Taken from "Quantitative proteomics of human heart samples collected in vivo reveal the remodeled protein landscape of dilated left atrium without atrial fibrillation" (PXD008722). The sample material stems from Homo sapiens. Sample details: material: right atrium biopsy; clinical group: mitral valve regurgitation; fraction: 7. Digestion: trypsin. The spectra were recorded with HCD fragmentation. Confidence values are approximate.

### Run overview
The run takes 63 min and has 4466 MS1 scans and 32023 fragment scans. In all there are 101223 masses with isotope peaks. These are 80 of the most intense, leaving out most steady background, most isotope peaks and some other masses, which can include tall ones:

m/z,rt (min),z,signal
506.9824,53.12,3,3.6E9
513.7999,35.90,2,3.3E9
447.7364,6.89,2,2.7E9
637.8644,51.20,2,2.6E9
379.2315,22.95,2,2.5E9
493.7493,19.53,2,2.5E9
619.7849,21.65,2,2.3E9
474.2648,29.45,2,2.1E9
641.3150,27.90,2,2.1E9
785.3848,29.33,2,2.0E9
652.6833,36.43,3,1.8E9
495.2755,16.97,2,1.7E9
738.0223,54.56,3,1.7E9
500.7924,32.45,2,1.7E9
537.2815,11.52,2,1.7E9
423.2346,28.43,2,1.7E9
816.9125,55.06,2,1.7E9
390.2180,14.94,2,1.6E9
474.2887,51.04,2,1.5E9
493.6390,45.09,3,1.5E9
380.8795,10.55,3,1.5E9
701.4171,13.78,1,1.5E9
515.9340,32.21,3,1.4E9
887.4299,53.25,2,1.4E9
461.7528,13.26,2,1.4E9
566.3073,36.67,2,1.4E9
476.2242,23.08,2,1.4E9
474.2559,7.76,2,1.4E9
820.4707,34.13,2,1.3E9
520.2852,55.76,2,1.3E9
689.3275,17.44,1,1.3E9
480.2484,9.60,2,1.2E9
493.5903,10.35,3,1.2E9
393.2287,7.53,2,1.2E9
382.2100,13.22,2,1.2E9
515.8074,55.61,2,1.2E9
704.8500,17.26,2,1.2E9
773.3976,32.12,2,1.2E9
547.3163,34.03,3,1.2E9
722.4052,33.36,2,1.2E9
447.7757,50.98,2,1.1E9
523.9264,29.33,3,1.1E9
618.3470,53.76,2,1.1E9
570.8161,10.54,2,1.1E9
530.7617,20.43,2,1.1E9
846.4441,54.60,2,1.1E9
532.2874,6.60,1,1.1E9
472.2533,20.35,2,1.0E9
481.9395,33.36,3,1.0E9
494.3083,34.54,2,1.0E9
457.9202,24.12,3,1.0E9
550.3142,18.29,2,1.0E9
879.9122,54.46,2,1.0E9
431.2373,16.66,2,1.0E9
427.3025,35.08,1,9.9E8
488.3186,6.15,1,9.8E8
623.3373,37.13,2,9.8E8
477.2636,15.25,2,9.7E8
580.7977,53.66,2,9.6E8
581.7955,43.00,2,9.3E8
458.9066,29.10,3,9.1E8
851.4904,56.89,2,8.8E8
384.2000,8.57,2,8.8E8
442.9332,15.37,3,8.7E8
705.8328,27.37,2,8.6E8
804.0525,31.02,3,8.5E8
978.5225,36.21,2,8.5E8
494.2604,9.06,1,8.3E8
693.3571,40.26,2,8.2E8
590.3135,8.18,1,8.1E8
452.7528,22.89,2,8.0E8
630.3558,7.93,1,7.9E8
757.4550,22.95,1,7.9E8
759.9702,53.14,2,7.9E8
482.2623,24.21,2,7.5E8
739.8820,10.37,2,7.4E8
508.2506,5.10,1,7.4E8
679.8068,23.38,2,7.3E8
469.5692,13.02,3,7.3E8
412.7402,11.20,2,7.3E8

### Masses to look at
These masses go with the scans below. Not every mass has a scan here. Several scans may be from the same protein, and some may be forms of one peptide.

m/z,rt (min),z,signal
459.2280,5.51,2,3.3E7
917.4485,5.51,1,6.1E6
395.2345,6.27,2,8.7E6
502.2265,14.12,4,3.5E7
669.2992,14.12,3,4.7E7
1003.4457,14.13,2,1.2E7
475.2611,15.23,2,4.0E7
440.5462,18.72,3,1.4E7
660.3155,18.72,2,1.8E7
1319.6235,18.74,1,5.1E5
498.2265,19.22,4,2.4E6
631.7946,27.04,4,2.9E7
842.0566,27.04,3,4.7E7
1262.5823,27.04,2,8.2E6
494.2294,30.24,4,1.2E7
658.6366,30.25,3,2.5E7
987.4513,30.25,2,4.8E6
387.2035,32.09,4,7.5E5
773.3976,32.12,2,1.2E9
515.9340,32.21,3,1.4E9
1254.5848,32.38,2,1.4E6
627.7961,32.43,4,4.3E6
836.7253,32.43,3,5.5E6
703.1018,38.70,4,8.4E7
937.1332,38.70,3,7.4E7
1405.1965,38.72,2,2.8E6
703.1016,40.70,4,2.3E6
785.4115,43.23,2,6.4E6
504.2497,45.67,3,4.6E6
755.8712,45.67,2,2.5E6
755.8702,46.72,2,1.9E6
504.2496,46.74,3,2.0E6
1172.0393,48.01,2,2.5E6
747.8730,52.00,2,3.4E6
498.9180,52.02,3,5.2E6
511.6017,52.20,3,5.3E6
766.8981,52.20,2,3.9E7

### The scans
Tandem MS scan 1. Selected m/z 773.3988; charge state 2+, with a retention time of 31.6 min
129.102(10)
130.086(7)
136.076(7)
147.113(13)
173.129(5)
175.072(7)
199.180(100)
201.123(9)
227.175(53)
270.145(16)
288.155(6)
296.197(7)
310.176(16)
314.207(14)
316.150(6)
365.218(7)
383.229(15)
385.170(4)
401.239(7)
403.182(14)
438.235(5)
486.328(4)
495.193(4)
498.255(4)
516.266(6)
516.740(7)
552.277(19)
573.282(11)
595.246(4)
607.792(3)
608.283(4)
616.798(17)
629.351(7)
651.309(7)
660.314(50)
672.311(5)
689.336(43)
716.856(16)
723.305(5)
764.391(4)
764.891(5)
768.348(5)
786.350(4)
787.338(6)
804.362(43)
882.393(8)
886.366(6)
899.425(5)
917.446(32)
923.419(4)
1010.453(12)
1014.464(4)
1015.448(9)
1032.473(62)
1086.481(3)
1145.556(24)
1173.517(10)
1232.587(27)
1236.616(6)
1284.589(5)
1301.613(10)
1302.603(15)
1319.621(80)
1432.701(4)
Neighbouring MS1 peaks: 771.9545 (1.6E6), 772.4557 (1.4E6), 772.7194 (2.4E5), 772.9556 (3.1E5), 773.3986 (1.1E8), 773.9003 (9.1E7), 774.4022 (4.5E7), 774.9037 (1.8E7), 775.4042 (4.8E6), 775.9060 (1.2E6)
Best match: LLSSLDIDHNQYK 99%
Protein: Myosin-6 (MYH6, P13533) (or a close relative)
Marked peaks:
129.102(10) "y1-18"
130.086(7) "y1-17"
136.076(7) "Y immonium"
147.113(13) "y1"
173.129(5) "internal LS-28"
175.072(7) "internal SS"
199.180(100) "a2"
201.123(9) "internal LS"
227.175(53) "b2"
270.145(16) "internal LSS-18"
288.155(6) "internal LSS"
296.197(7) "b3-18"
310.176(16) "y2"
314.207(14) "b3"
316.150(6) "internal SLD"
365.218(7) "?"
383.229(15) "b4-18"
385.170(4) "?"
401.239(7) "b4"
403.182(14) "internal SSLD"
438.235(5) "y3"
486.328(4) "?"
495.193(4) "internal DHNQ"
498.255(4) "?"
516.266(6) "?"
516.740(7) "y8(2+)"
552.277(19) "y4"
573.282(11) "y9(2+)"
595.246(4) "?"
607.792(3) "y10-18(2+)"
608.283(4) "y10-17(2+)"
616.798(17) "y10(2+)"
629.351(7) "b6"
651.309(7) "y11-18(2+)"
660.314(50) "y11(2+)"
672.311(5) "y5-17"
689.336(43) "y5"
716.856(16) "y12(2+)"
723.305(5) "?"
764.391(4) "p-18(2+)"
764.891(5) "p-17(2+)"
768.348(5) "?"
786.350(4) "y6-18"
787.338(6) "y6-17"
804.362(43) "y6"
882.393(8) "?"
886.366(6) "?"
899.425(5) "?"
917.446(32) "y7"
923.419(4) "?"
1010.453(12) "?"
1014.464(4) "y8-18"
1015.448(9) "y8-17"
1032.473(62) "y8"
1086.481(3) "?"
1145.556(24) "y9"
1173.517(10) "?"
1232.587(27) "y10"
1236.616(6) "b11"
1284.589(5) "?"
1301.613(10) "y11-18"
1302.603(15) "y11-17"
1319.621(80) "y11"
1432.701(4) "y12"

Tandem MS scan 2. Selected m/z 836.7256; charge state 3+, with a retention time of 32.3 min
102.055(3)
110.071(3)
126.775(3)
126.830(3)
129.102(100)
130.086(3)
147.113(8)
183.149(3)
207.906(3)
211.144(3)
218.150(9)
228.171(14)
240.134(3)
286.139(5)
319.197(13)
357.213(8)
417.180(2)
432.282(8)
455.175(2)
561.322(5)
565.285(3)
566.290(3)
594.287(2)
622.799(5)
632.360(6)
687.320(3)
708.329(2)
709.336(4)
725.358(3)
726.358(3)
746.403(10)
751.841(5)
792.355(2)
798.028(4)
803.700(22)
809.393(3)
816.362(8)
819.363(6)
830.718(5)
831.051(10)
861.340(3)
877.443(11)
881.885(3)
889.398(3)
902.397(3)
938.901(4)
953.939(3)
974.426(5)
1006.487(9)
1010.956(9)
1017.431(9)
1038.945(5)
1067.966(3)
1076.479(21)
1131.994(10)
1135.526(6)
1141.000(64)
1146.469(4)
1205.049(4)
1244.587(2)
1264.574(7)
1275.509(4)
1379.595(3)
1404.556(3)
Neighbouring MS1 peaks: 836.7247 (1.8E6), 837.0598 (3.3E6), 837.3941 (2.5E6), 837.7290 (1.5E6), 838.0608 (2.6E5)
Best match: VKEMNERLEDEEEMNAELTAK 99%
Protein: Myosin-6 (MYH6, P13533) (or a close relative)
Marked peaks:
102.055(3) "E immonium"
110.071(3) "?"
126.775(3) "?"
126.830(3) "?"
129.102(100) "y1-18"
130.086(3) "y1-17"
147.113(8) "y1"
183.149(3) "?"
207.906(3) "?"
211.144(3) "b2-17"
218.150(9) "y2"
228.171(14) "b2"
240.134(3) "?"
286.139(5) "?"
319.197(13) "y3"
357.213(8) "b3"
417.180(2) "?"
432.282(8) "y4"
455.175(2) "?"
561.322(5) "y5"
565.285(3) "b9(2+)"
566.290(3) "?"
594.287(2) "?"
622.799(5) "b10(2+)"
632.360(6) "y6"
687.320(3) "b11(2+)"
708.329(2) "?"
709.336(4) "?"
725.358(3) "?"
726.358(3) "?"
746.403(10) "y7"
751.841(5) "b12(2+)"
792.355(2) "?"
798.028(4) "?"
803.700(22) "y20(3+)"
809.393(3) "?"
816.362(8) "b13(2+)"
819.363(6) "?"
830.718(5) "p-18(3+)"
831.051(10) "p-17(3+)"
861.340(3) "?"
877.443(11) "y8"
881.885(3) "b14(2+)"
889.398(3) "?"
902.397(3) "?"
938.901(4) "b15(2+)"
953.939(3) "y16(2+)"
974.426(5) "b16(2+)"
1006.487(9) "y9"
1010.956(9) "y17(2+)"
1017.431(9) "?"
1038.945(5) "b17(2+)"
1067.966(3) "y18-17(2+)"
1076.479(21) "y18(2+)"
1131.994(10) "y19-18(2+)"
1135.526(6) "y10"
1141.000(64) "y19(2+)"
1146.469(4) "?"
1205.049(4) "y20(2+)"
1244.587(2) "b10"
1264.574(7) "y11"
1275.509(4) "?"
1379.595(3) "y12"
1404.556(3) "?"

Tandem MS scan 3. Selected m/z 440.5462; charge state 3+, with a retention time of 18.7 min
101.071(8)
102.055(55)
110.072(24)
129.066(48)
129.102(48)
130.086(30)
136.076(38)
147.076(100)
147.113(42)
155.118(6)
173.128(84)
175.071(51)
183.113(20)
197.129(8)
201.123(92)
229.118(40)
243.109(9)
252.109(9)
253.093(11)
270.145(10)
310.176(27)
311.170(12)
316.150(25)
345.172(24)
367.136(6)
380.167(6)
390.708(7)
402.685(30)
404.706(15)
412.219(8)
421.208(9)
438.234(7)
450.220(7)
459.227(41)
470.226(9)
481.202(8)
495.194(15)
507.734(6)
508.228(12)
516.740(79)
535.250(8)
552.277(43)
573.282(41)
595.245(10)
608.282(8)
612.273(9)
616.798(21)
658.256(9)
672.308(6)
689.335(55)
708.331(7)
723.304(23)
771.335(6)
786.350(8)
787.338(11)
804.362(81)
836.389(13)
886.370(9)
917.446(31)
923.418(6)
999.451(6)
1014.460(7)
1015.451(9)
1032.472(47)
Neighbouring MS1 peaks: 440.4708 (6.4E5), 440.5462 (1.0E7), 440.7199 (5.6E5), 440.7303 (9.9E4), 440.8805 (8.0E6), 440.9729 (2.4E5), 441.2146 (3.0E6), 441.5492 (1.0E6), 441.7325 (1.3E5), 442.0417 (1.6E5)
Relative to scan 1, the neutral mass is about 226.17 Da lighter. Shared peaks include that scan's y4, y5, y6, y7, y8, y8(2+), y9(2+) and y10(2+). Shifted by that mass: scan 1's b4 to 175.07 (b2 here).
Best match: SSLDIDHNQYK 99%
Protein: Myosin-6 (MYH6, P13533) (or a close relative)
Marked peaks:
101.071(8) "Q immonium"
102.055(55) "?"
110.072(24) "H immonium"
129.066(48) "?"
129.102(48) "y1-18"
130.086(30) "y1-17"
136.076(38) "Y immonium"
147.076(100) "a2"
147.113(42) "y1"
155.118(6) "?"
173.128(84) "internal SL-28"
175.071(51) "b2"
183.113(20) "internal SL-18"
197.129(8) "?"
201.123(92) "internal SL"
229.118(40) "internal LD"
243.109(9) "internal NQ"
252.109(9) "internal HN"
253.093(11) "internal DH"
270.145(10) "b3-18"
310.176(27) "y2"
311.170(12) "?"
316.150(25) "internal SLD"
345.172(24) "y5(2+)"
367.136(6) "internal DHN"
380.167(6) "internal HNQ"
390.708(7) "?"
402.685(30) "y6(2+)"
404.706(15) "?"
412.219(8) "?"
421.208(9) "y3-17"
438.234(7) "y3"
450.220(7) "y7-18(2+)"
459.227(41) "y7(2+)"
470.226(9) "?"
481.202(8) "internal DIDH"
495.194(15) "internal DHNQ"
507.734(6) "y8-18(2+)"
508.228(12) "y8-17(2+)"
516.740(79) "y8(2+)"
535.250(8) "y4-17"
552.277(43) "y4"
573.282(41) "y9(2+)"
595.245(10) "?"
608.282(8) "y10-17(2+)"
612.273(9) "?"
616.798(21) "y10(2+)"
658.256(9) "?"
672.308(6) "y5-17"
689.335(55) "y5"
708.331(7) "?"
723.304(23) "?"
771.335(6) "?"
786.350(8) "y6-18"
787.338(11) "y6-17"
804.362(81) "y6"
836.389(13) "?"
886.370(9) "?"
917.446(31) "y7"
923.418(6) "?"
999.451(6) "?"
1014.460(7) "y8-18"
1015.451(9) "y8-17"
1032.472(47) "y8"

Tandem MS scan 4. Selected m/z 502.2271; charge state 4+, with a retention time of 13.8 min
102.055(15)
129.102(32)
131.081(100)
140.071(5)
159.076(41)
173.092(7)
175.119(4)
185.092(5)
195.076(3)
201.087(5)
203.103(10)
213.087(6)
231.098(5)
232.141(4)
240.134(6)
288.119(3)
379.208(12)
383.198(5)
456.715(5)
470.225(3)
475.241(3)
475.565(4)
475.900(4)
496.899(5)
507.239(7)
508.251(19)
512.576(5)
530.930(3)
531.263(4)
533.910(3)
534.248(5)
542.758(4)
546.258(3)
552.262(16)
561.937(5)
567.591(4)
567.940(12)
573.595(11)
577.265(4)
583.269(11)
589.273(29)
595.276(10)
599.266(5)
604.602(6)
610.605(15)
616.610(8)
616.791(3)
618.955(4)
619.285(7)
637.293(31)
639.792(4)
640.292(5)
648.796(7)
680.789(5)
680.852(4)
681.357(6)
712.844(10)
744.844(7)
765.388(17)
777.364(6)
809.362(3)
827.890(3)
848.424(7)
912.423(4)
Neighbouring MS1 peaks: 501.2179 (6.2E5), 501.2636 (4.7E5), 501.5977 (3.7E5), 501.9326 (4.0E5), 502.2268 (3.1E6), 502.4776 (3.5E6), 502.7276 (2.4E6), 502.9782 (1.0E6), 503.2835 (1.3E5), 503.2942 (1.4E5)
Best match: SAETEKEM[Oxidation]ATM[Oxidation]KEEFGR 99%
Protein: Myosin-6 (MYH6, P13533)
Marked peaks:
102.055(15) "E immonium"
129.102(32) "?"
131.081(100) "a2"
140.071(5) "?"
159.076(41) "b2"
173.092(7) "internal AT"
175.119(4) "y1"
185.092(5) "?"
195.076(3) "?"
201.087(5) "internal AE"
203.103(10) "internal ET-28"
213.087(6) "internal ET-18"
231.098(5) "internal ET"
232.141(4) "y2"
240.134(6) "?"
288.119(3) "b3"
379.208(12) "y3"
383.198(5) "y6(2+)"
456.715(5) "y7(2+)"
470.225(3) "?"
475.241(3) "y8-64(2+)"
475.565(4) "?"
475.900(4) "?"
496.899(5) "y12(3+)"
507.239(7) "y8(2+)"
508.251(19) "y4"
512.576(5) "?"
530.930(3) "?"
531.263(4) "?"
533.910(3) "?"
534.248(5) "y9-17(2+)"
542.758(4) "y9(2+)"
546.258(3) "?"
552.262(16) "?"
561.937(5) "?"
567.591(4) "?"
567.940(12) "?"
573.595(11) "y14(3+)"
577.265(4) "?"
583.269(11) "?"
589.273(29) "?"
595.276(10) "?"
599.266(5) "?"
604.602(6) "?"
610.605(15) "?"
616.610(8) "y15(3+)"
616.791(3) "?"
618.955(4) "?"
619.285(7) "y5-18"
637.293(31) "y5"
639.792(4) "?"
640.292(5) "y16(3+)"
648.796(7) "?"
680.789(5) "?"
680.852(4) "?"
681.357(6) "?"
712.844(10) "y12-64(2+)"
744.844(7) "y12(2+)"
765.388(17) "y6"
777.364(6) "y13-64(2+)"
809.362(3) "y13(2+)"
827.890(3) "?"
848.424(7) "y7-64"
912.423(4) "y7"

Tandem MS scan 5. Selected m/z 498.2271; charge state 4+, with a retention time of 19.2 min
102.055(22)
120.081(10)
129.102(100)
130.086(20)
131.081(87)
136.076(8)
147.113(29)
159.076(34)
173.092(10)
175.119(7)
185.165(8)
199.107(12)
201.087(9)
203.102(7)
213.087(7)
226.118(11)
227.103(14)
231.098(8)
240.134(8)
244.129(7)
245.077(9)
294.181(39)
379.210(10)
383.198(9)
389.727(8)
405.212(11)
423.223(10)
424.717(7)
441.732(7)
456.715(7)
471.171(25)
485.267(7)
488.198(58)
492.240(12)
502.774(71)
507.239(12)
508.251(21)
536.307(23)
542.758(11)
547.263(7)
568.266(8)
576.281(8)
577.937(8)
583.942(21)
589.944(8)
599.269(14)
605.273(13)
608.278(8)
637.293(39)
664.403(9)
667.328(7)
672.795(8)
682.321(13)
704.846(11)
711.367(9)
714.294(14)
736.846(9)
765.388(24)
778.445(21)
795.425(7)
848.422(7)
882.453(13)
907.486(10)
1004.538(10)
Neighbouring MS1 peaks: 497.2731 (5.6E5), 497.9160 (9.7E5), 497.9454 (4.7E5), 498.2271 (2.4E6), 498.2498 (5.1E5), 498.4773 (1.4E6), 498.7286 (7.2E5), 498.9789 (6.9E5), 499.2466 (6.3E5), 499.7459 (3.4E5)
Compared with scan 4, the neutral mass is about 16.00 Da lighter. Recurring here: scan 4's y3, y4, y5, y6, y6(2+), y7(2+), y8(2+) and y9(2+). Moved by the same mass, divided by the ion's charge: scan 4's y12(2+) to 736.85, y14(3+) to 568.27.
Best match: SAETEKEMATM[Oxidation]KEEFGR 99%
Protein: Myosin-6 (MYH6, P13533)
Marked peaks:
102.055(22) "E immonium"
120.081(10) "F immonium"
129.102(100) "?"
130.086(20) "?"
131.081(87) "a2"
136.076(8) "?"
147.113(29) "?"
159.076(34) "b2"
173.092(10) "?"
175.119(7) "y1"
185.165(8) "?"
199.107(12) "?"
201.087(9) "?"
203.102(7) "?"
213.087(7) "?"
226.118(11) "?"
227.103(14) "?"
231.098(8) "?"
240.134(8) "?"
244.129(7) "?"
245.077(9) "?"
294.181(39) "?"
379.210(10) "y3"
383.198(9) "y6(2+)"
389.727(8) "?"
405.212(11) "?"
423.223(10) "?"
424.717(7) "y7-64(2+)"
441.732(7) "?"
456.715(7) "y7(2+)"
471.171(25) "?"
485.267(7) "?"
488.198(58) "?"
492.240(12) "?"
502.774(71) "?"
507.239(12) "y8(2+)"
508.251(21) "y4"
536.307(23) "?"
542.758(11) "y9(2+)"
547.263(7) "?"
568.266(8) "y14(3+)"
576.281(8) "y10-64(2+)"
577.937(8) "?"
583.942(21) "?"
589.944(8) "?"
599.269(14) "y10-18(2+)"
605.273(13) "?"
608.278(8) "y10(2+)"
637.293(39) "y5"
664.403(9) "?"
667.328(7) "?"
672.795(8) "y11(2+)"
682.321(13) "?"
704.846(11) "y12-64(2+)"
711.367(9) "?"
714.294(14) "?"
736.846(9) "y12(2+)"
765.388(24) "y6"
778.445(21) "?"
795.425(7) "?"
848.422(7) "y7-64"
882.453(13) "?"
907.486(10) "?"
1004.538(10) "?"

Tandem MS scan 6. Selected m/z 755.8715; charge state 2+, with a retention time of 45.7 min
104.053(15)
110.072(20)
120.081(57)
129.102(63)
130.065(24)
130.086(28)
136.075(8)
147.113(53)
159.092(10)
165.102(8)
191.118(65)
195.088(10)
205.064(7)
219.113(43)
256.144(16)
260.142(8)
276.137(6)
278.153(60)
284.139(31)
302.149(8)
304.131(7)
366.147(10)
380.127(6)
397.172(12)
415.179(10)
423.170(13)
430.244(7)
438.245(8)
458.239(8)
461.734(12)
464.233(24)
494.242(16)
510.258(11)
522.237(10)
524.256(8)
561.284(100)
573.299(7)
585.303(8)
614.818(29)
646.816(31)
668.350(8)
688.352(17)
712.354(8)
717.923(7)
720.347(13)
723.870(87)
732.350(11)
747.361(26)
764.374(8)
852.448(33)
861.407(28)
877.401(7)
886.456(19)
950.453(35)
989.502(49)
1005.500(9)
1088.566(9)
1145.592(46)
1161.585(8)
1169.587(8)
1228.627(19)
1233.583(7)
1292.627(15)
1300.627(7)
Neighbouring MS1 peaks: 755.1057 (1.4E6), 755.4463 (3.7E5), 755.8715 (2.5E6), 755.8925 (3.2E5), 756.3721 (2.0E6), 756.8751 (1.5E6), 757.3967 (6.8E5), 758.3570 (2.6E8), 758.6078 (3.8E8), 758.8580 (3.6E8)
Best match: AFM[Oxidation]GVKNWPWMK 99%
Protein: Myosin-6 (MYH6, P13533) (or a close relative)
Marked peaks:
104.053(15) "M immonium"
110.072(20) "?"
120.081(57) "F immonium"
129.102(63) "y1-18"
130.065(24) "?"
130.086(28) "y1-17"
136.075(8) "?"
147.113(53) "y1"
159.092(10) "W immonium"
165.102(8) "?"
191.118(65) "a2"
195.088(10) "?"
205.064(7) "internal M[Oxidation]G"
219.113(43) "b2"
256.144(16) "internal WP-28"
260.142(8) "y2-18"
276.137(6) "?"
278.153(60) "y2"
284.139(31) "internal WP"
302.149(8) "b3-64"
304.131(7) "internal M[Oxidation]GV"
366.147(10) "b3"
380.127(6) "?"
397.172(12) "?"
415.179(10) "internal PWM"
423.170(13) "b4"
430.244(7) "?"
438.245(8) "?"
458.239(8) "b5-64"
461.734(12) "?"
464.233(24) "y3"
494.242(16) "a5"
510.258(11) "?"
522.237(10) "b5"
524.256(8) "b9(2+)"
561.284(100) "y4"
573.299(7) "y9(2+)"
585.303(8) "?"
614.818(29) "y10-64(2+)"
646.816(31) "y10(2+)"
668.350(8) "?"
688.352(17) "y11-64(2+)"
712.354(8) "?"
717.923(7) "?"
720.347(13) "y11(2+)"
723.870(87) "p-64(2+)"
732.350(11) "?"
747.361(26) "y5"
764.374(8) "b7"
852.448(33) "?"
861.407(28) "y6"
877.401(7) "?"
886.456(19) "b8-64"
950.453(35) "b8"
989.502(49) "y7"
1005.500(9) "?"
1088.566(9) "y8"
1145.592(46) "y9"
1161.585(8) "?"
1169.587(8) "b10-64"
1228.627(19) "y10-64"
1233.583(7) "b10"
1292.627(15) "y10"
1300.627(7) "b11-64"

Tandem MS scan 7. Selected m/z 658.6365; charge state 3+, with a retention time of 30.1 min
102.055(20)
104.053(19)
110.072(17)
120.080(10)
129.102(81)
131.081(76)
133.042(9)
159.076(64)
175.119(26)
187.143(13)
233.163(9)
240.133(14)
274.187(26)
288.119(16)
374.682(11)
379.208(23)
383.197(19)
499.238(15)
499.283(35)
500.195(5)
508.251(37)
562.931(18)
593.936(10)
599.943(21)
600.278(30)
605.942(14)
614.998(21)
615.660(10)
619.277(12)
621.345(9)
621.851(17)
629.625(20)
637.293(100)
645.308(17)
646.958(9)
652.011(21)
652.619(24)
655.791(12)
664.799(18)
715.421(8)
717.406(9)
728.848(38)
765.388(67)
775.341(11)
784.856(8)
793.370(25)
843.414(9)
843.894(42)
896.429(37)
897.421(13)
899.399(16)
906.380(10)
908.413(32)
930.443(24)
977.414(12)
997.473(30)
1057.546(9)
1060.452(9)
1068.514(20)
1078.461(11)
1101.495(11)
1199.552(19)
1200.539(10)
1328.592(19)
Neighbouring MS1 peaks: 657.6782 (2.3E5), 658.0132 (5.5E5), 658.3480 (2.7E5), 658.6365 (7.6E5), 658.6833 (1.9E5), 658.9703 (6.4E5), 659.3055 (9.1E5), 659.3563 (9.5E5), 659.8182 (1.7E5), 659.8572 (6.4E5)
Compared with scan 5, the neutral mass is about 15.99 Da lighter. The peaks in common include scan 5's b2, y1, y3, y4, y5, y6 and y6(2+). Shifted by that mass, divided by the ion's charge: that scan's y8(2+) to 499.24, y10(2+) to 600.28, y11(2+) to 664.80, y12(2+) to 728.85, y14(3+) to 562.93.
Best match: SAETEKEMATMKEEFGR 99%
Protein: Myosin-6 (MYH6, P13533)
Marked peaks:
102.055(20) "E immonium"
104.053(19) "M immonium"
110.072(17) "?"
120.080(10) "F immonium"
129.102(81) "?"
131.081(76) "a2"
133.042(9) "?"
159.076(64) "b2"
175.119(26) "y1"
187.143(13) "?"
233.163(9) "?"
240.133(14) "?"
274.187(26) "?"
288.119(16) "b3"
374.682(11) "y6-17(2+)"
379.208(23) "y3"
383.197(19) "y6(2+)"
499.238(15) "y8(2+)"
499.283(35) "?"
500.195(5) "b5-18"
508.251(37) "y4"
562.931(18) "y14(3+)"
593.936(10) "?"
599.943(21) "?"
600.278(30) "y10(2+)"
605.942(14) "y15(3+)"
614.998(21) "?"
615.660(10) "?"
619.277(12) "y5-18"
621.345(9) "?"
621.851(17) "?"
629.625(20) "y16(3+)"
637.293(100) "y5"
645.308(17) "?"
646.958(9) "?"
652.011(21) "?"
652.619(24) "?"
655.791(12) "y11-18(2+)"
664.799(18) "y11(2+)"
715.421(8) "?"
717.406(9) "?"
728.848(38) "y12(2+)"
765.388(67) "y6"
775.341(11) "b7"
784.856(8) "y13-17(2+)"
793.370(25) "y13(2+)"
843.414(9) "?"
843.894(42) "y14(2+)"
896.429(37) "y7"
897.421(13) "?"
899.399(16) "y15-18(2+)"
906.380(10) "b8"
908.413(32) "y15(2+)"
930.443(24) "?"
977.414(12) "b9"
997.473(30) "y8"
1057.546(9) "?"
1060.452(9) "b10-18"
1068.514(20) "y9"
1078.461(11) "b10"
1101.495(11) "?"
1199.552(19) "y10"
1200.539(10) "?"
1328.592(19) "y11"

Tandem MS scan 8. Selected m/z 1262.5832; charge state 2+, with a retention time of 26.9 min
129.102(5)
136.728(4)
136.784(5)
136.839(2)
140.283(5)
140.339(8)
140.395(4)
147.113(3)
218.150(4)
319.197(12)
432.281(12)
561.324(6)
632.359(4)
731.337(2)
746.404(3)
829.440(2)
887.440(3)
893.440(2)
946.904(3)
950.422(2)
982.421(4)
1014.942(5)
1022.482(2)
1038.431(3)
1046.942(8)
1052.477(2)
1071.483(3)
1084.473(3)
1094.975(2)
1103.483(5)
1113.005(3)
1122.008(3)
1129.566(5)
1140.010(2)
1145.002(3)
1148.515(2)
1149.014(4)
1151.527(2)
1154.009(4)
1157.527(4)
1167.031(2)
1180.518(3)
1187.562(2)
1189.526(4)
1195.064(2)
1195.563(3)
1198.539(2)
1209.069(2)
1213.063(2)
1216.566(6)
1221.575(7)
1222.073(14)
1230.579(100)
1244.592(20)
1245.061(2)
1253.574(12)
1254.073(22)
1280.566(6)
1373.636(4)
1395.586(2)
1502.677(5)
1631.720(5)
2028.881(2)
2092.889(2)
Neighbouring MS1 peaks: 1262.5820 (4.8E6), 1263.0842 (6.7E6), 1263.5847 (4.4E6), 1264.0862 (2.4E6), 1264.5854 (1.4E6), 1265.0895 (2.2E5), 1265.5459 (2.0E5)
Compared with scan 2, the neutral mass is about 16.00 Da heavier. The peaks in common include scan 2's b10, y1, y2, y3, y4, y5, y6 and y7. Shifted by that mass, divided by the ion's charge: that scan's b15(2+) to 946.90, b16(2+) to 982.42, b17(2+) to 1046.94, y8 to 893.44, y9 to 1022.48.
Best match: VKEMNERLEDEEEM[Oxidation]NAELTAK 99%
Protein: Myosin-6 (MYH6, P13533) (or a close relative)
Marked peaks:
129.102(5) "y1-18"
136.728(4) "?"
136.784(5) "?"
136.839(2) "?"
140.283(5) "?"
140.339(8) "?"
140.395(4) "?"
147.113(3) "y1"
218.150(4) "y2"
319.197(12) "y3"
432.281(12) "y4"
561.324(6) "y5"
632.359(4) "y6"
731.337(2) "b6"
746.404(3) "y7"
829.440(2) "y8-64"
887.440(3) "b7"
893.440(2) "y8"
946.904(3) "b15(2+)"
950.422(2) "?"
982.421(4) "b16(2+)"
1014.942(5) "?"
1022.482(2) "y9"
1038.431(3) "b17-17(2+)"
1046.942(8) "b17(2+)"
1052.477(2) "y18-64(2+)"
1071.483(3) "?"
1084.473(3) "y18(2+)"
1094.975(2) "b18-17(2+)"
1103.483(5) "b18(2+)"
1113.005(3) "?"
1122.008(3) "?"
1129.566(5) "b9"
1140.010(2) "?"
1145.002(3) "b19-18(2+)"
1148.515(2) "?"
1149.014(4) "?"
1151.527(2) "y10"
1154.009(4) "b19(2+)"
1157.527(4) "?"
1167.031(2) "?"
1180.518(3) "b20-18(2+)"
1187.562(2) "?"
1189.526(4) "b20(2+)"
1195.064(2) "?"
1195.563(3) "?"
1198.539(2) "?"
1209.069(2) "?"
1213.063(2) "?"
1216.566(6) "y11-64"
1221.575(7) "?"
1222.073(14) "?"
1230.579(100) "p-64(2+)"
1244.592(20) "b10"
1245.061(2) "?"
1253.574(12) "p-18(2+)"
1254.073(22) "p-17(2+)"
1280.566(6) "y11"
1373.636(4) "b11"
1395.586(2) "y12"
1502.677(5) "b12"
1631.720(5) "b13"
2028.881(2) "b17-64"
2092.889(2) "b17"

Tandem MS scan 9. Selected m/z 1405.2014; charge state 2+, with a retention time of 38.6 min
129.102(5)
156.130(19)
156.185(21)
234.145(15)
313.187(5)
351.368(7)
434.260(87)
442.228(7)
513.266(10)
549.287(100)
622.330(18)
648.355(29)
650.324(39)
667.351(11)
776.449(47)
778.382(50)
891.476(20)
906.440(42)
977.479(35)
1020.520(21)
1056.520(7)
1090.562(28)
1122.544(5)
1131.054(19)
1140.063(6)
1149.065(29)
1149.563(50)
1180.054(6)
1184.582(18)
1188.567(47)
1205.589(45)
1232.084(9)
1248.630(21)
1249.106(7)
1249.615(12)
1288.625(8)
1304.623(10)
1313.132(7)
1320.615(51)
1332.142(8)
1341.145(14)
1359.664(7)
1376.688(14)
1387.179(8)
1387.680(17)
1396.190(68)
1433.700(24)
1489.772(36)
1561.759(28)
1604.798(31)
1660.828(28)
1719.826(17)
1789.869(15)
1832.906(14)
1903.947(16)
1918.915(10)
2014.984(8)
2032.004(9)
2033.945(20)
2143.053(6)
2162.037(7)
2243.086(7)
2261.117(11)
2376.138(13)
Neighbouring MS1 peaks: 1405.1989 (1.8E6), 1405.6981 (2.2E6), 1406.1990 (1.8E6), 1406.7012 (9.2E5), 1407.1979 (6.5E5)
Best match: ALQEAHQQALDDLQVEEDKVN[Deamidated]SLSK 99%
Protein: Myosin-6 (MYH6, P13533)
Marked peaks:
129.102(5) "y1-18"
156.130(19) "?"
156.185(21) "?"
234.145(15) "y2"
313.187(5) "b3"
351.368(7) "?"
434.260(87) "y4"
442.228(7) "b4"
513.266(10) "b5"
549.287(100) "y5"
622.330(18) "a6"
648.355(29) "y6"
650.324(39) "b6"
667.351(11) "?"
776.449(47) "y7"
778.382(50) "b7"
891.476(20) "y8"
906.440(42) "b8"
977.479(35) "b9"
1020.520(21) "y9"
1056.520(7) "?"
1090.562(28) "b10"
1122.544(5) "b20-17(2+)"
1131.054(19) "b20(2+)"
1140.063(6) "y20-18(2+)"
1149.065(29) "y20(2+)"
1149.563(50) "y10"
1180.054(6) "b21-17(2+)"
1184.582(18) "y21(2+)"
1188.567(47) "b21(2+)"
1205.589(45) "b11"
1232.084(9) "b22(2+)"
1248.630(21) "y11"
1249.106(7) "y22(2+)"
1249.615(12) "y22(2+) 13C"
1288.625(8) "b23(2+)"
1304.623(10) "y23-17(2+)"
1313.132(7) "y23(2+)"
1320.615(51) "b12"
1332.142(8) "b24(2+)"
1341.145(14) "?"
1359.664(7) "y12-17"
1376.688(14) "y12"
1387.179(8) "?"
1387.680(17) "?"
1396.190(68) "p-18(2+)"
1433.700(24) "b13"
1489.772(36) "y13"
1561.759(28) "b14"
1604.798(31) "y14"
1660.828(28) "b15"
1719.826(17) "y15"
1789.869(15) "b16"
1832.906(14) "y16"
1903.947(16) "y17"
1918.915(10) "b17"
2014.984(8) "y18-17"
2032.004(9) "y18"
2033.945(20) "b18"
2143.053(6) "y19-17"
2162.037(7) "b19"
2243.086(7) "b20-18"
2261.117(11) "b20"
2376.138(13) "b21"

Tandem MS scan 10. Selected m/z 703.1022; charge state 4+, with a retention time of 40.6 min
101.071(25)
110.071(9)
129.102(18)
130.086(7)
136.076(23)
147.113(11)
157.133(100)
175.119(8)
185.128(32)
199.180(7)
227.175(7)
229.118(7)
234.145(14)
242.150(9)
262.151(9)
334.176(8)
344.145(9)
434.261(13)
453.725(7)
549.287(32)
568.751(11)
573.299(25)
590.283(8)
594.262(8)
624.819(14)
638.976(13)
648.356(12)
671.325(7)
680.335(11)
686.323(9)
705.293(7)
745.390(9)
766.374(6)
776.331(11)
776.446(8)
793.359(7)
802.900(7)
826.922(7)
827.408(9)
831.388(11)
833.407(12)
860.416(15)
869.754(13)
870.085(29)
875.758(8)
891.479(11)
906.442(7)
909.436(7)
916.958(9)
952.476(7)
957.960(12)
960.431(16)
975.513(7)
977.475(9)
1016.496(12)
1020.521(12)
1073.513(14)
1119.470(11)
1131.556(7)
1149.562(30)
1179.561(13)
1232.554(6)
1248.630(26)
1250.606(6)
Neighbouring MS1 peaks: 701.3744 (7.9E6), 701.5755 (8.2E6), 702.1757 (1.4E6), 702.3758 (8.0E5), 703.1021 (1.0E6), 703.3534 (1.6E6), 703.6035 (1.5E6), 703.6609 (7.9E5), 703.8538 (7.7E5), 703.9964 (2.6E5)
The same neutral mass as scan 9, in a different charge state, but 2 min later. The peaks in common include that scan's y4, y5, y6, y7, y8, y9, y10 and y11.
Best match: ALQEAHQQALDDLQVEEDKVN[Deamidated]SLSK 99%
Protein: Myosin-6 (MYH6, P13533)
Marked peaks:
101.071(25) "Q immonium"
110.071(9) "H immonium"
129.102(18) "y1-18"
130.086(7) "y1-17"
136.076(23) "?"
147.113(11) "y1"
157.133(100) "a2"
175.119(8) "?"
185.128(32) "b2"
199.180(7) "?"
227.175(7) "?"
229.118(7) "internal LD"
234.145(14) "y2"
242.150(9) "internal LQ"
262.151(9) "?"
334.176(8) "?"
344.145(9) "internal LDD"
434.261(13) "y4"
453.725(7) "b8(2+)"
549.287(32) "y5"
568.751(11) "?"
573.299(25) "?"
590.283(8) "?"
594.262(8) "?"
624.819(14) "y11(2+)"
638.976(13) "?"
648.356(12) "y6"
671.325(7) "?"
680.335(11) "y12-17(2+)"
686.323(9) "?"
705.293(7) "?"
745.390(9) "y13(2+)"
766.374(6) "y20(3+)"
776.331(11) "?"
776.446(8) "y7"
793.359(7) "?"
802.900(7) "y14(2+)"
826.922(7) "?"
827.408(9) "?"
831.388(11) "?"
833.407(12) "?"
860.416(15) "y15(2+)"
869.754(13) "?"
870.085(29) "?"
875.758(8) "y23(3+)"
891.479(11) "y8"
906.442(7) "b8"
909.436(7) "?"
916.958(9) "y16(2+)"
952.476(7) "y17(2+)"
957.960(12) "?"
960.431(16) "?"
975.513(7) "?"
977.475(9) "b9"
1016.496(12) "?"
1020.521(12) "y9"
1073.513(14) "?"
1119.470(11) "?"
1131.556(7) "y10-18"
1149.562(30) "y10"
1179.561(13) "b21-18(2+)"
1232.554(6) "?"
1248.630(26) "y11"
1250.606(6) "?"

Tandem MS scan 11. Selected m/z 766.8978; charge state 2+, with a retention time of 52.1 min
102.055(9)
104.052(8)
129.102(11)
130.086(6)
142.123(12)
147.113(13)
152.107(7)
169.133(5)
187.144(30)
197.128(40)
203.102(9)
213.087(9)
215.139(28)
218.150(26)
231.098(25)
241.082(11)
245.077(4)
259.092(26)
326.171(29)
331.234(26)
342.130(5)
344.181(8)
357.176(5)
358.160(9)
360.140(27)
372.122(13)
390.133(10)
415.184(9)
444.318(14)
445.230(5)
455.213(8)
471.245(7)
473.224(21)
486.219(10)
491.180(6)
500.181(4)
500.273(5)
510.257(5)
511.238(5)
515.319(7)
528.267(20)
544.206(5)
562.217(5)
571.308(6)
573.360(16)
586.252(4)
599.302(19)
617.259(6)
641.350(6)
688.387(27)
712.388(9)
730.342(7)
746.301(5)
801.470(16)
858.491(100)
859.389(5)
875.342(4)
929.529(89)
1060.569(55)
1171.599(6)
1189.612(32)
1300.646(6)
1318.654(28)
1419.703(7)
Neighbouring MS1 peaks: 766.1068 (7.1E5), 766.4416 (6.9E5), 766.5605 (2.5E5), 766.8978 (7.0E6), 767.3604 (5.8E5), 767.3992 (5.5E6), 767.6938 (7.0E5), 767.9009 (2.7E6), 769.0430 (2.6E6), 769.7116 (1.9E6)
Best match: LTEEMAGLDEIIAK 99%
Protein: Myosin-6 (MYH6, P13533) (or a close relative)
Marked peaks:
102.055(9) "E immonium"
104.052(8) "M immonium"
129.102(11) "y1-18"
130.086(6) "y1-17"
142.123(12) "?"
147.113(13) "y1"
152.107(7) "?"
169.133(5) "?"
187.144(30) "a2"
197.128(40) "b2-18"
203.102(9) "internal TE-28"
213.087(9) "internal TE-18"
215.139(28) "b2"
218.150(26) "y2"
231.098(25) "internal TE"
241.082(11) "internal EE-18"
245.077(4) "internal DE"
259.092(26) "internal EE"
326.171(29) "b3-18"
331.234(26) "y3"
342.130(5) "internal TEE-18"
344.181(8) "b3"
357.176(5) "internal AGLD"
358.160(9) "internal LDE"
360.140(27) "internal TEE"
372.122(13) "internal EEM-18"
390.133(10) "internal EEM"
415.184(9) "internal GLDE"
444.318(14) "y4"
445.230(5) "a4"
455.213(8) "b4-18"
471.245(7) "internal LDEI"
473.224(21) "b4"
486.219(10) "?"
491.180(6) "internal TEEM"
500.181(4) "?"
500.273(5) "?"
510.257(5) "?"
511.238(5) "?"
515.319(7) "?"
528.267(20) "?"
544.206(5) "?"
562.217(5) "?"
571.308(6) "?"
573.360(16) "y5"
586.252(4) "b5-18"
599.302(19) "?"
617.259(6) "?"
641.350(6) "?"
688.387(27) "y6"
712.388(9) "?"
730.342(7) "?"
746.301(5) "?"
801.470(16) "y7"
858.491(100) "y8"
859.389(5) "?"
875.342(4) "?"
929.529(89) "y9"
1060.569(55) "y10"
1171.599(6) "y11-18"
1189.612(32) "y11"
1300.646(6) "y12-18"
1318.654(28) "y12"
1419.703(7) "y13"

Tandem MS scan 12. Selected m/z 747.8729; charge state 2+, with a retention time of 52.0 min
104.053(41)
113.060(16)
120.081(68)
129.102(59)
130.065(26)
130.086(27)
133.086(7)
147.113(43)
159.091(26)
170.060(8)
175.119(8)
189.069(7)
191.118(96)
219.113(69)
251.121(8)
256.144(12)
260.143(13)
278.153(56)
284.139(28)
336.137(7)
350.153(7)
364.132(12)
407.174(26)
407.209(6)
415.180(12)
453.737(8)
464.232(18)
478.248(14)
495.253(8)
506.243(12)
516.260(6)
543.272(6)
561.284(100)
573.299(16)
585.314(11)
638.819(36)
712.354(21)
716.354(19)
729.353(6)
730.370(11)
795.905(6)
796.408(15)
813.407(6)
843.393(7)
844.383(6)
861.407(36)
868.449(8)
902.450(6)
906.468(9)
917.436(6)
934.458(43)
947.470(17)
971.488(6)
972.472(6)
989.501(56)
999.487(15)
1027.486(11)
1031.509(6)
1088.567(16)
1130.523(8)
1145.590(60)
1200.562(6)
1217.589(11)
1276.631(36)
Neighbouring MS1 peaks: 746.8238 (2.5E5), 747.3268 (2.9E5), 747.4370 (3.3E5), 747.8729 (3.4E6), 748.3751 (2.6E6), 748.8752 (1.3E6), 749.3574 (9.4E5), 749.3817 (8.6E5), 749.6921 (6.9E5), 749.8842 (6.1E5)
Relative to scan 6, the neutral mass is about 16.00 Da lighter. Recurring here: scan 6's y2, y3, y4, y6, y7, y8, y9 and y9(2+). Moved by the same mass, divided by the ion's charge: that scan's b3 to 350.15, b4 to 407.17, b5 to 506.24, b8 to 934.46, b9(2+) to 516.26.
Best match: AFMGVKNWPWMK 99%
Protein: Myosin-6 (MYH6, P13533) (or a close relative)
Marked peaks:
104.053(41) "M immonium"
113.060(16) "?"
120.081(68) "F immonium"
129.102(59) "y1-18"
130.065(26) "?"
130.086(27) "y1-17"
133.086(7) "?"
147.113(43) "y1"
159.091(26) "W immonium"
170.060(8) "?"
175.119(8) "?"
189.069(7) "internal MG"
191.118(96) "a2"
219.113(69) "b2"
251.121(8) "?"
256.144(12) "internal WP-28"
260.143(13) "y2-18"
278.153(56) "y2"
284.139(28) "internal WP"
336.137(7) "internal FMG"
350.153(7) "b3"
364.132(12) "?"
407.174(26) "b4"
407.209(6) "?"
415.180(12) "internal PWM"
453.737(8) "?"
464.232(18) "y3"
478.248(14) "a5"
495.253(8) "y7(2+)"
506.243(12) "b5"
516.260(6) "b9(2+)"
543.272(6) "y4-18"
561.284(100) "y4"
573.299(16) "y9(2+)"
585.314(11) "?"
638.819(36) "y10(2+)"
712.354(21) "y11(2+)"
716.354(19) "?"
729.353(6) "?"
730.370(11) "b7-18"
795.905(6) "?"
796.408(15) "?"
813.407(6) "?"
843.393(7) "?"
844.383(6) "y6-17"
861.407(36) "y6"
868.449(8) "?"
902.450(6) "?"
906.468(9) "a8"
917.436(6) "b8-17"
934.458(43) "b8"
947.470(17) "?"
971.488(6) "?"
972.472(6) "y7-17"
989.501(56) "y7"
999.487(15) "?"
1027.486(11) "?"
1031.509(6) "b9"
1088.567(16) "y8"
1130.523(8) "?"
1145.590(60) "y9"
1200.562(6) "b10-17"
1217.589(11) "b10"
1276.631(36) "y10"

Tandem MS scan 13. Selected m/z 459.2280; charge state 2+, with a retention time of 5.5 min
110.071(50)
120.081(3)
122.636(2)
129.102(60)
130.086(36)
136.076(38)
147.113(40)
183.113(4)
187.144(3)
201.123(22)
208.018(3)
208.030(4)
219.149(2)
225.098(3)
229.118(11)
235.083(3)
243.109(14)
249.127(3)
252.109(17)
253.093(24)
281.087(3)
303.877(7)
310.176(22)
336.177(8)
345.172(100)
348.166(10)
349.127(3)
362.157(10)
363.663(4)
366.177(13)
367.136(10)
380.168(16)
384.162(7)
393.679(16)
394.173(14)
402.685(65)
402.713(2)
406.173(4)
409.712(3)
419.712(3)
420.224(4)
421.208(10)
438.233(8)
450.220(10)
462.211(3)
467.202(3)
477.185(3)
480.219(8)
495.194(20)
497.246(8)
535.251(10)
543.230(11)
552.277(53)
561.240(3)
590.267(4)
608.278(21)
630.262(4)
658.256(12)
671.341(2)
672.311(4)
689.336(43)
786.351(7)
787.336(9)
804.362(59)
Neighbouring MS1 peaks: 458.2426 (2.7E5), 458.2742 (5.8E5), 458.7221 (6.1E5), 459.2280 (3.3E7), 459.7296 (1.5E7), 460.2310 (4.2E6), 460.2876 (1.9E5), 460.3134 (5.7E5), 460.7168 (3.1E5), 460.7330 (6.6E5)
Relative to scan 3, the neutral mass is about 402.18 Da lighter. The peaks in common include scan 3's y1, y2, y3, y4, y5, y5(2+), y6 and y6(2+).
Best match: IDHNQYK 99%
Protein: Myosin-6 (MYH6, P13533) (or a close relative)
Marked peaks:
110.071(50) "H immonium"
120.081(3) "?"
122.636(2) "?"
129.102(60) "y1-18"
130.086(36) "y1-17"
136.076(38) "Y immonium"
147.113(40) "y1"
183.113(4) "?"
187.144(3) "?"
201.123(22) "a2"
208.018(3) "?"
208.030(4) "?"
219.149(2) "?"
225.098(3) "internal DH-28"
229.118(11) "b2"
235.083(3) "?"
243.109(14) "internal NQ"
249.127(3) "?"
252.109(17) "internal HN"
253.093(24) "internal DH"
281.087(3) "?"
303.877(7) "?"
310.176(22) "y2"
336.177(8) "?"
345.172(100) "y5(2+)"
348.166(10) "b3-18"
349.127(3) "?"
362.157(10) "?"
363.663(4) "?"
366.177(13) "b3"
367.136(10) "internal DHN"
380.168(16) "internal HNQ"
384.162(7) "?"
393.679(16) "y6-18(2+)"
394.173(14) "y6-17(2+)"
402.685(65) "y6(2+)"
402.713(2) "?"
406.173(4) "internal NQY"
409.712(3) "?"
419.712(3) "?"
420.224(4) "y3-18"
421.208(10) "y3-17"
438.233(8) "y3"
450.220(10) "p-18(2+)"
462.211(3) "b4-18"
467.202(3) "?"
477.185(3) "?"
480.219(8) "b4"
495.194(20) "internal DHNQ"
497.246(8) "?"
535.251(10) "y4-17"
543.230(11) "internal HNQY"
552.277(53) "y4"
561.240(3) "?"
590.267(4) "b5-18"
608.278(21) "b5"
630.262(4) "?"
658.256(12) "?"
671.341(2) "?"
672.311(4) "y5-17"
689.336(43) "y5"
786.351(7) "y6-18"
787.336(9) "y6-17"
804.362(59) "y6"

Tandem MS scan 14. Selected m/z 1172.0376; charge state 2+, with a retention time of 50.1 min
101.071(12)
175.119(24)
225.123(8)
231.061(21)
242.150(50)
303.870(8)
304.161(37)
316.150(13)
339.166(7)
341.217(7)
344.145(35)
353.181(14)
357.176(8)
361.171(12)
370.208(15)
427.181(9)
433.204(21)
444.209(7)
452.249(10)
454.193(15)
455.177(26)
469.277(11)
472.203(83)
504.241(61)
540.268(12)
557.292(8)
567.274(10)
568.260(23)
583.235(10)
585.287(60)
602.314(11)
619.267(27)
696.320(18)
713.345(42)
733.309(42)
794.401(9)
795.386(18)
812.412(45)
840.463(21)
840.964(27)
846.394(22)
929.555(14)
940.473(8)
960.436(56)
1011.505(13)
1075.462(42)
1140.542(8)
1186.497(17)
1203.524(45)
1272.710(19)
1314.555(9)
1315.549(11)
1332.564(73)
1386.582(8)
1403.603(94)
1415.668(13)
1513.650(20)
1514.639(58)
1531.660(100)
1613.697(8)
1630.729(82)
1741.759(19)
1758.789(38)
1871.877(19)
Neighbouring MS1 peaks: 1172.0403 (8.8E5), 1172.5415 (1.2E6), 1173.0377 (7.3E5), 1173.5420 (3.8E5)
Best match: N[Deamidated]DLQLQVQAEQDNLNDAEER 98%
Protein: Myosin-6 (MYH6, P13533)
Marked peaks:
101.071(12) "Q immonium"
175.119(24) "y1"
225.123(8) "?"
231.061(21) "b2"
242.150(50) "internal LQ"
303.870(8) "?"
304.161(37) "y2"
316.150(13) "a3"
339.166(7) "?"
341.217(7) "internal LQV"
344.145(35) "b3"
353.181(14) "?"
357.176(8) "internal DLQ"
361.171(12) "?"
370.208(15) "internal QLQ"
427.181(9) "?"
433.204(21) "y3"
444.209(7) "a4"
452.249(10) "?"
454.193(15) "b4-18"
455.177(26) "b4-17"
469.277(11) "internal QLQV"
472.203(83) "b4"
504.241(61) "y4"
540.268(12) "?"
557.292(8) "a5"
567.274(10) "b5-18"
568.260(23) "b5-17"
583.235(10) "?"
585.287(60) "b5"
602.314(11) "?"
619.267(27) "y5"
696.320(18) "b6-17"
713.345(42) "b6"
733.309(42) "y6"
794.401(9) "b7-18"
795.386(18) "b7-17"
812.412(45) "b7"
840.463(21) "?"
840.964(27) "?"
846.394(22) "y7"
929.555(14) "?"
940.473(8) "b8"
960.436(56) "y8"
1011.505(13) "b9"
1075.462(42) "y9"
1140.542(8) "b10"
1186.497(17) "y10-17"
1203.524(45) "y10"
1272.710(19) "?"
1314.555(9) "y11-18"
1315.549(11) "y11-17"
1332.564(73) "y11"
1386.582(8) "y12-17"
1403.603(94) "y12"
1415.668(13) "?"
1513.650(20) "y13-18"
1514.639(58) "y13-17"
1531.660(100) "y13"
1613.697(8) "y14-17"
1630.729(82) "y14"
1741.759(19) "y15-17"
1758.789(38) "y15"
1871.877(19) "y16"

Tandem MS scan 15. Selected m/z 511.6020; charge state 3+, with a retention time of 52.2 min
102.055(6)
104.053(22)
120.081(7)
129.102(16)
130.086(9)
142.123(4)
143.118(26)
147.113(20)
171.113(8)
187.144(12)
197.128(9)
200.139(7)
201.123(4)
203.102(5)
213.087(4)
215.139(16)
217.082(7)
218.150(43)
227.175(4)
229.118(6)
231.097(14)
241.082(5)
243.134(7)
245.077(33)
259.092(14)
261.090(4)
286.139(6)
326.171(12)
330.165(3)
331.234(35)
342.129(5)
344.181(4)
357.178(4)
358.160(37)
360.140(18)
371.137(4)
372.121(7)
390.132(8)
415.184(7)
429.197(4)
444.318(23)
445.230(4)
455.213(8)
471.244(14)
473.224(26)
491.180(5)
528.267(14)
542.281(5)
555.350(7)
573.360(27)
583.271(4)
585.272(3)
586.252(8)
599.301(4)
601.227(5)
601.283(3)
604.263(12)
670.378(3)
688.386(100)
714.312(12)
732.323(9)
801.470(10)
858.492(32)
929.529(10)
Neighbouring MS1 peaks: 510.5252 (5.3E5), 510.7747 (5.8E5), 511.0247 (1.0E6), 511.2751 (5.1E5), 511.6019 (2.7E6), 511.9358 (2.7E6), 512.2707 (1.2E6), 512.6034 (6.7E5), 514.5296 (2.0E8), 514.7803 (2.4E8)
The same neutral mass as scan 11, at another charge and at about the same time. Recurring here: scan 11's y2, y3, y4, y5, y6, y7, y8 and y9.
Best match: LTEEMAGLDEIIAK 99%
Protein: Myosin-6 (MYH6, P13533) (or a close relative)
Marked peaks:
102.055(6) "E immonium"
104.053(22) "M immonium"
120.081(7) "?"
129.102(16) "y1-18"
130.086(9) "y1-17"
142.123(4) "?"
143.118(26) "internal GL-28"
147.113(20) "y1"
171.113(8) "internal GL"
187.144(12) "a2"
197.128(9) "b2-18"
200.139(7) "y2-18"
201.123(4) "y2-17"
203.102(5) "internal TE-28"
213.087(4) "internal TE-18"
215.139(16) "b2"
217.082(7) "internal DE-28"
218.150(43) "y2"
227.175(4) "internal II"
229.118(6) "internal LD"
231.097(14) "internal TE"
241.082(5) "internal EE-18"
243.134(7) "internal EI"
245.077(33) "internal DE"
259.092(14) "internal EE"
261.090(4) "internal EM"
286.139(6) "internal GLD"
326.171(12) "b3-18"
330.165(3) "?"
331.234(35) "y3"
342.129(5) "internal TEE-18"
344.181(4) "b3"
357.178(4) "internal AGLD"
358.160(37) "internal LDE"
360.140(18) "internal TEE"
371.137(4) "?"
372.121(7) "internal EEM-18"
390.132(8) "internal EEM"
415.184(7) "internal GLDE"
429.197(4) "?"
444.318(23) "y4"
445.230(4) "a4"
455.213(8) "b4-18"
471.244(14) "internal LDEI"
473.224(26) "b4"
491.180(5) "internal TEEM"
528.267(14) "?"
542.281(5) "?"
555.350(7) "y5-18"
573.360(27) "y5"
583.271(4) "?"
585.272(3) "?"
586.252(8) "b5-18"
599.301(4) "?"
601.227(5) "?"
601.283(3) "?"
604.263(12) "b5"
670.378(3) "y6-18"
688.386(100) "y6"
714.312(12) "b7-18"
732.323(9) "b7"
801.470(10) "y7"
858.492(32) "y8"
929.529(10) "y9"

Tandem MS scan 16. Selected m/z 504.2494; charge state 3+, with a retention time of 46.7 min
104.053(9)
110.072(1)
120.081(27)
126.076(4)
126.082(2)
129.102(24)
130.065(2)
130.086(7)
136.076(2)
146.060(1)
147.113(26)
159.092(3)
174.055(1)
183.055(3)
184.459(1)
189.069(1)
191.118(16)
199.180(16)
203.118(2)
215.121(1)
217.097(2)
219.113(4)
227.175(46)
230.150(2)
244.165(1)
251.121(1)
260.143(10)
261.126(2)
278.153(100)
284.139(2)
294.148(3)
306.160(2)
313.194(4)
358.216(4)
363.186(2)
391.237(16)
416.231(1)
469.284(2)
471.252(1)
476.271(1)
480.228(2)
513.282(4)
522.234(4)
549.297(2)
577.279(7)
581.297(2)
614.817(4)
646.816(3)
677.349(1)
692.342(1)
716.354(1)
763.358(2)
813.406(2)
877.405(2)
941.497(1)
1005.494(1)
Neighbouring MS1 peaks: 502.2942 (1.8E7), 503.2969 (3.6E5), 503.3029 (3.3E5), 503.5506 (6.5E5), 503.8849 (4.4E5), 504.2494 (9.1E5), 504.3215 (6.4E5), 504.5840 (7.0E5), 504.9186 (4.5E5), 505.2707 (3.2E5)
The same neutral mass as scan 6, at another charge. A modification may sit on another residue here, which would move the fragments between the two sites. The peaks in common include scan 6's b2, y1 and y10(2+).
Best match: AFMGVKNWPWM[Oxidation]K 98%
Protein: Myosin-6 (MYH6, P13533) (or a close relative)
Marked peaks:
104.053(9) "M immonium"
110.072(1) "?"
120.081(27) "F immonium"
126.076(4) "?"
126.082(2) "?"
129.102(24) "y1-18"
130.065(2) "?"
130.086(7) "y1-17"
136.076(2) "?"
146.060(1) "?"
147.113(26) "y1"
159.092(3) "W immonium"
174.055(1) "?"
183.055(3) "?"
184.459(1) "?"
189.069(1) "?"
191.118(16) "a2"
199.180(16) "?"
203.118(2) "?"
215.121(1) "?"
217.097(2) "?"
219.113(4) "b2"
227.175(46) "?"
230.150(2) "y2-64"
244.165(1) "?"
251.121(1) "?"
260.143(10) "?"
261.126(2) "?"
278.153(100) "?"
284.139(2) "?"
294.148(3) "y2"
306.160(2) "?"
313.194(4) "?"
358.216(4) "?"
363.186(2) "?"
391.237(16) "?"
416.231(1) "y3-64"
469.284(2) "?"
471.252(1) "?"
476.271(1) "?"
480.228(2) "y3"
513.282(4) "y4-64"
522.234(4) "?"
549.297(2) "y9-64(2+)"
577.279(7) "y4"
581.297(2) "y9(2+)"
614.817(4) "y10-64(2+)"
646.816(3) "y10(2+)"
677.349(1) "?"
692.342(1) "?"
716.354(1) "?"
763.358(2) "y5"
813.406(2) "y6-64"
877.405(2) "y6"
941.497(1) "y7-64"
1005.494(1) "y7"

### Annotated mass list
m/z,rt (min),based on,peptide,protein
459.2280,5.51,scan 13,IDHNQYK,MYH6 (or a close relative)
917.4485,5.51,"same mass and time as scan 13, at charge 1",IDHNQYK,MYH6 (or a close relative)
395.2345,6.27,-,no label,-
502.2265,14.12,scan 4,SAETEKEM[Oxidation]ATM[Oxidation]KEEFGR,MYH6
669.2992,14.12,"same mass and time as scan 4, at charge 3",SAETEKEM[Oxidation]ATM[Oxidation]KEEFGR,MYH6
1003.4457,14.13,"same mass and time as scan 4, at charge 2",SAETEKEM[Oxidation]ATM[Oxidation]KEEFGR,MYH6
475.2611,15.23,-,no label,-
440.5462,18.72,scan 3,SSLDIDHNQYK,MYH6 (or a close relative)
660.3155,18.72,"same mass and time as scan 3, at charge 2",SSLDIDHNQYK,MYH6 (or a close relative)
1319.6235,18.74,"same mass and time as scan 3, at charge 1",SSLDIDHNQYK,MYH6 (or a close relative)
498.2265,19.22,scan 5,SAETEKEMATM[Oxidation]KEEFGR,MYH6
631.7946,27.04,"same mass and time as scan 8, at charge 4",VKEMNERLEDEEEM[Oxidation]NAELTAK,MYH6 (or a close relative)
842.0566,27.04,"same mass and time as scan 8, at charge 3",VKEMNERLEDEEEM[Oxidation]NAELTAK,MYH6 (or a close relative)
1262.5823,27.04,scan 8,VKEMNERLEDEEEM[Oxidation]NAELTAK,MYH6 (or a close relative)
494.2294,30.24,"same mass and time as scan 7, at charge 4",SAETEKEMATMKEEFGR,MYH6
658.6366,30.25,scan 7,SAETEKEMATMKEEFGR,MYH6
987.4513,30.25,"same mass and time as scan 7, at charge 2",SAETEKEMATMKEEFGR,MYH6
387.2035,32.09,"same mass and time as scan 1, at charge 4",LLSSLDIDHNQYK,MYH6 (or a close relative)
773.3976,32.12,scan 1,LLSSLDIDHNQYK,MYH6 (or a close relative)
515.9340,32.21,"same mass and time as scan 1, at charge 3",LLSSLDIDHNQYK,MYH6 (or a close relative)
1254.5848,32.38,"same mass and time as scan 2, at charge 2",VKEMNERLEDEEEMNAELTAK,MYH6 (or a close relative)
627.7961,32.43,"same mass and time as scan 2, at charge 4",VKEMNERLEDEEEMNAELTAK,MYH6 (or a close relative)
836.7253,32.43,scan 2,VKEMNERLEDEEEMNAELTAK,MYH6 (or a close relative)
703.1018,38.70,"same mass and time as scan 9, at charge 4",ALQEAHQQALDDLQVEEDKVN[Deamidated]SLSK,MYH6
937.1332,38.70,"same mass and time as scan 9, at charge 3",ALQEAHQQALDDLQVEEDKVN[Deamidated]SLSK,MYH6
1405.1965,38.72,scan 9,ALQEAHQQALDDLQVEEDKVN[Deamidated]SLSK,MYH6
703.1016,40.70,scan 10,ALQEAHQQALDDLQVEEDKVN[Deamidated]SLSK,MYH6
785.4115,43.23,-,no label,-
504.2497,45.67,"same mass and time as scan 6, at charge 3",AFM[Oxidation]GVKNWPWMK,MYH6 (or a close relative)
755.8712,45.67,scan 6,AFM[Oxidation]GVKNWPWMK,MYH6 (or a close relative)
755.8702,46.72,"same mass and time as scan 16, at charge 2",AFMGVKNWPWM[Oxidation]K,MYH6 (or a close relative)
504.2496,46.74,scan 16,AFMGVKNWPWM[Oxidation]K,MYH6 (or a close relative)
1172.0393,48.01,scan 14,N[Deamidated]DLQLQVQAEQDNLNDAEER,MYH6
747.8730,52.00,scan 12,AFMGVKNWPWMK,MYH6 (or a close relative)
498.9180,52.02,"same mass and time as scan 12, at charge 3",AFMGVKNWPWMK,MYH6 (or a close relative)
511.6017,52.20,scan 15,LTEEMAGLDEIIAK,MYH6 (or a close relative)
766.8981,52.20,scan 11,LTEEMAGLDEIIAK,MYH6 (or a close relative)

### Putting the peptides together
- Scans 1, 2, 3, 4, 5, 6, 7, 8, 9, 10, 11, 12, 13, 14, 15 and 16: 9 peptides of Myosin-6 (MYH6, P13533). These scans cover residues 747-759, 822-833, 844-860, 887-906, 921-941, 980-993 and 1000-1024 of its 1939 residues. 6 of the peptides could also come from a close relative.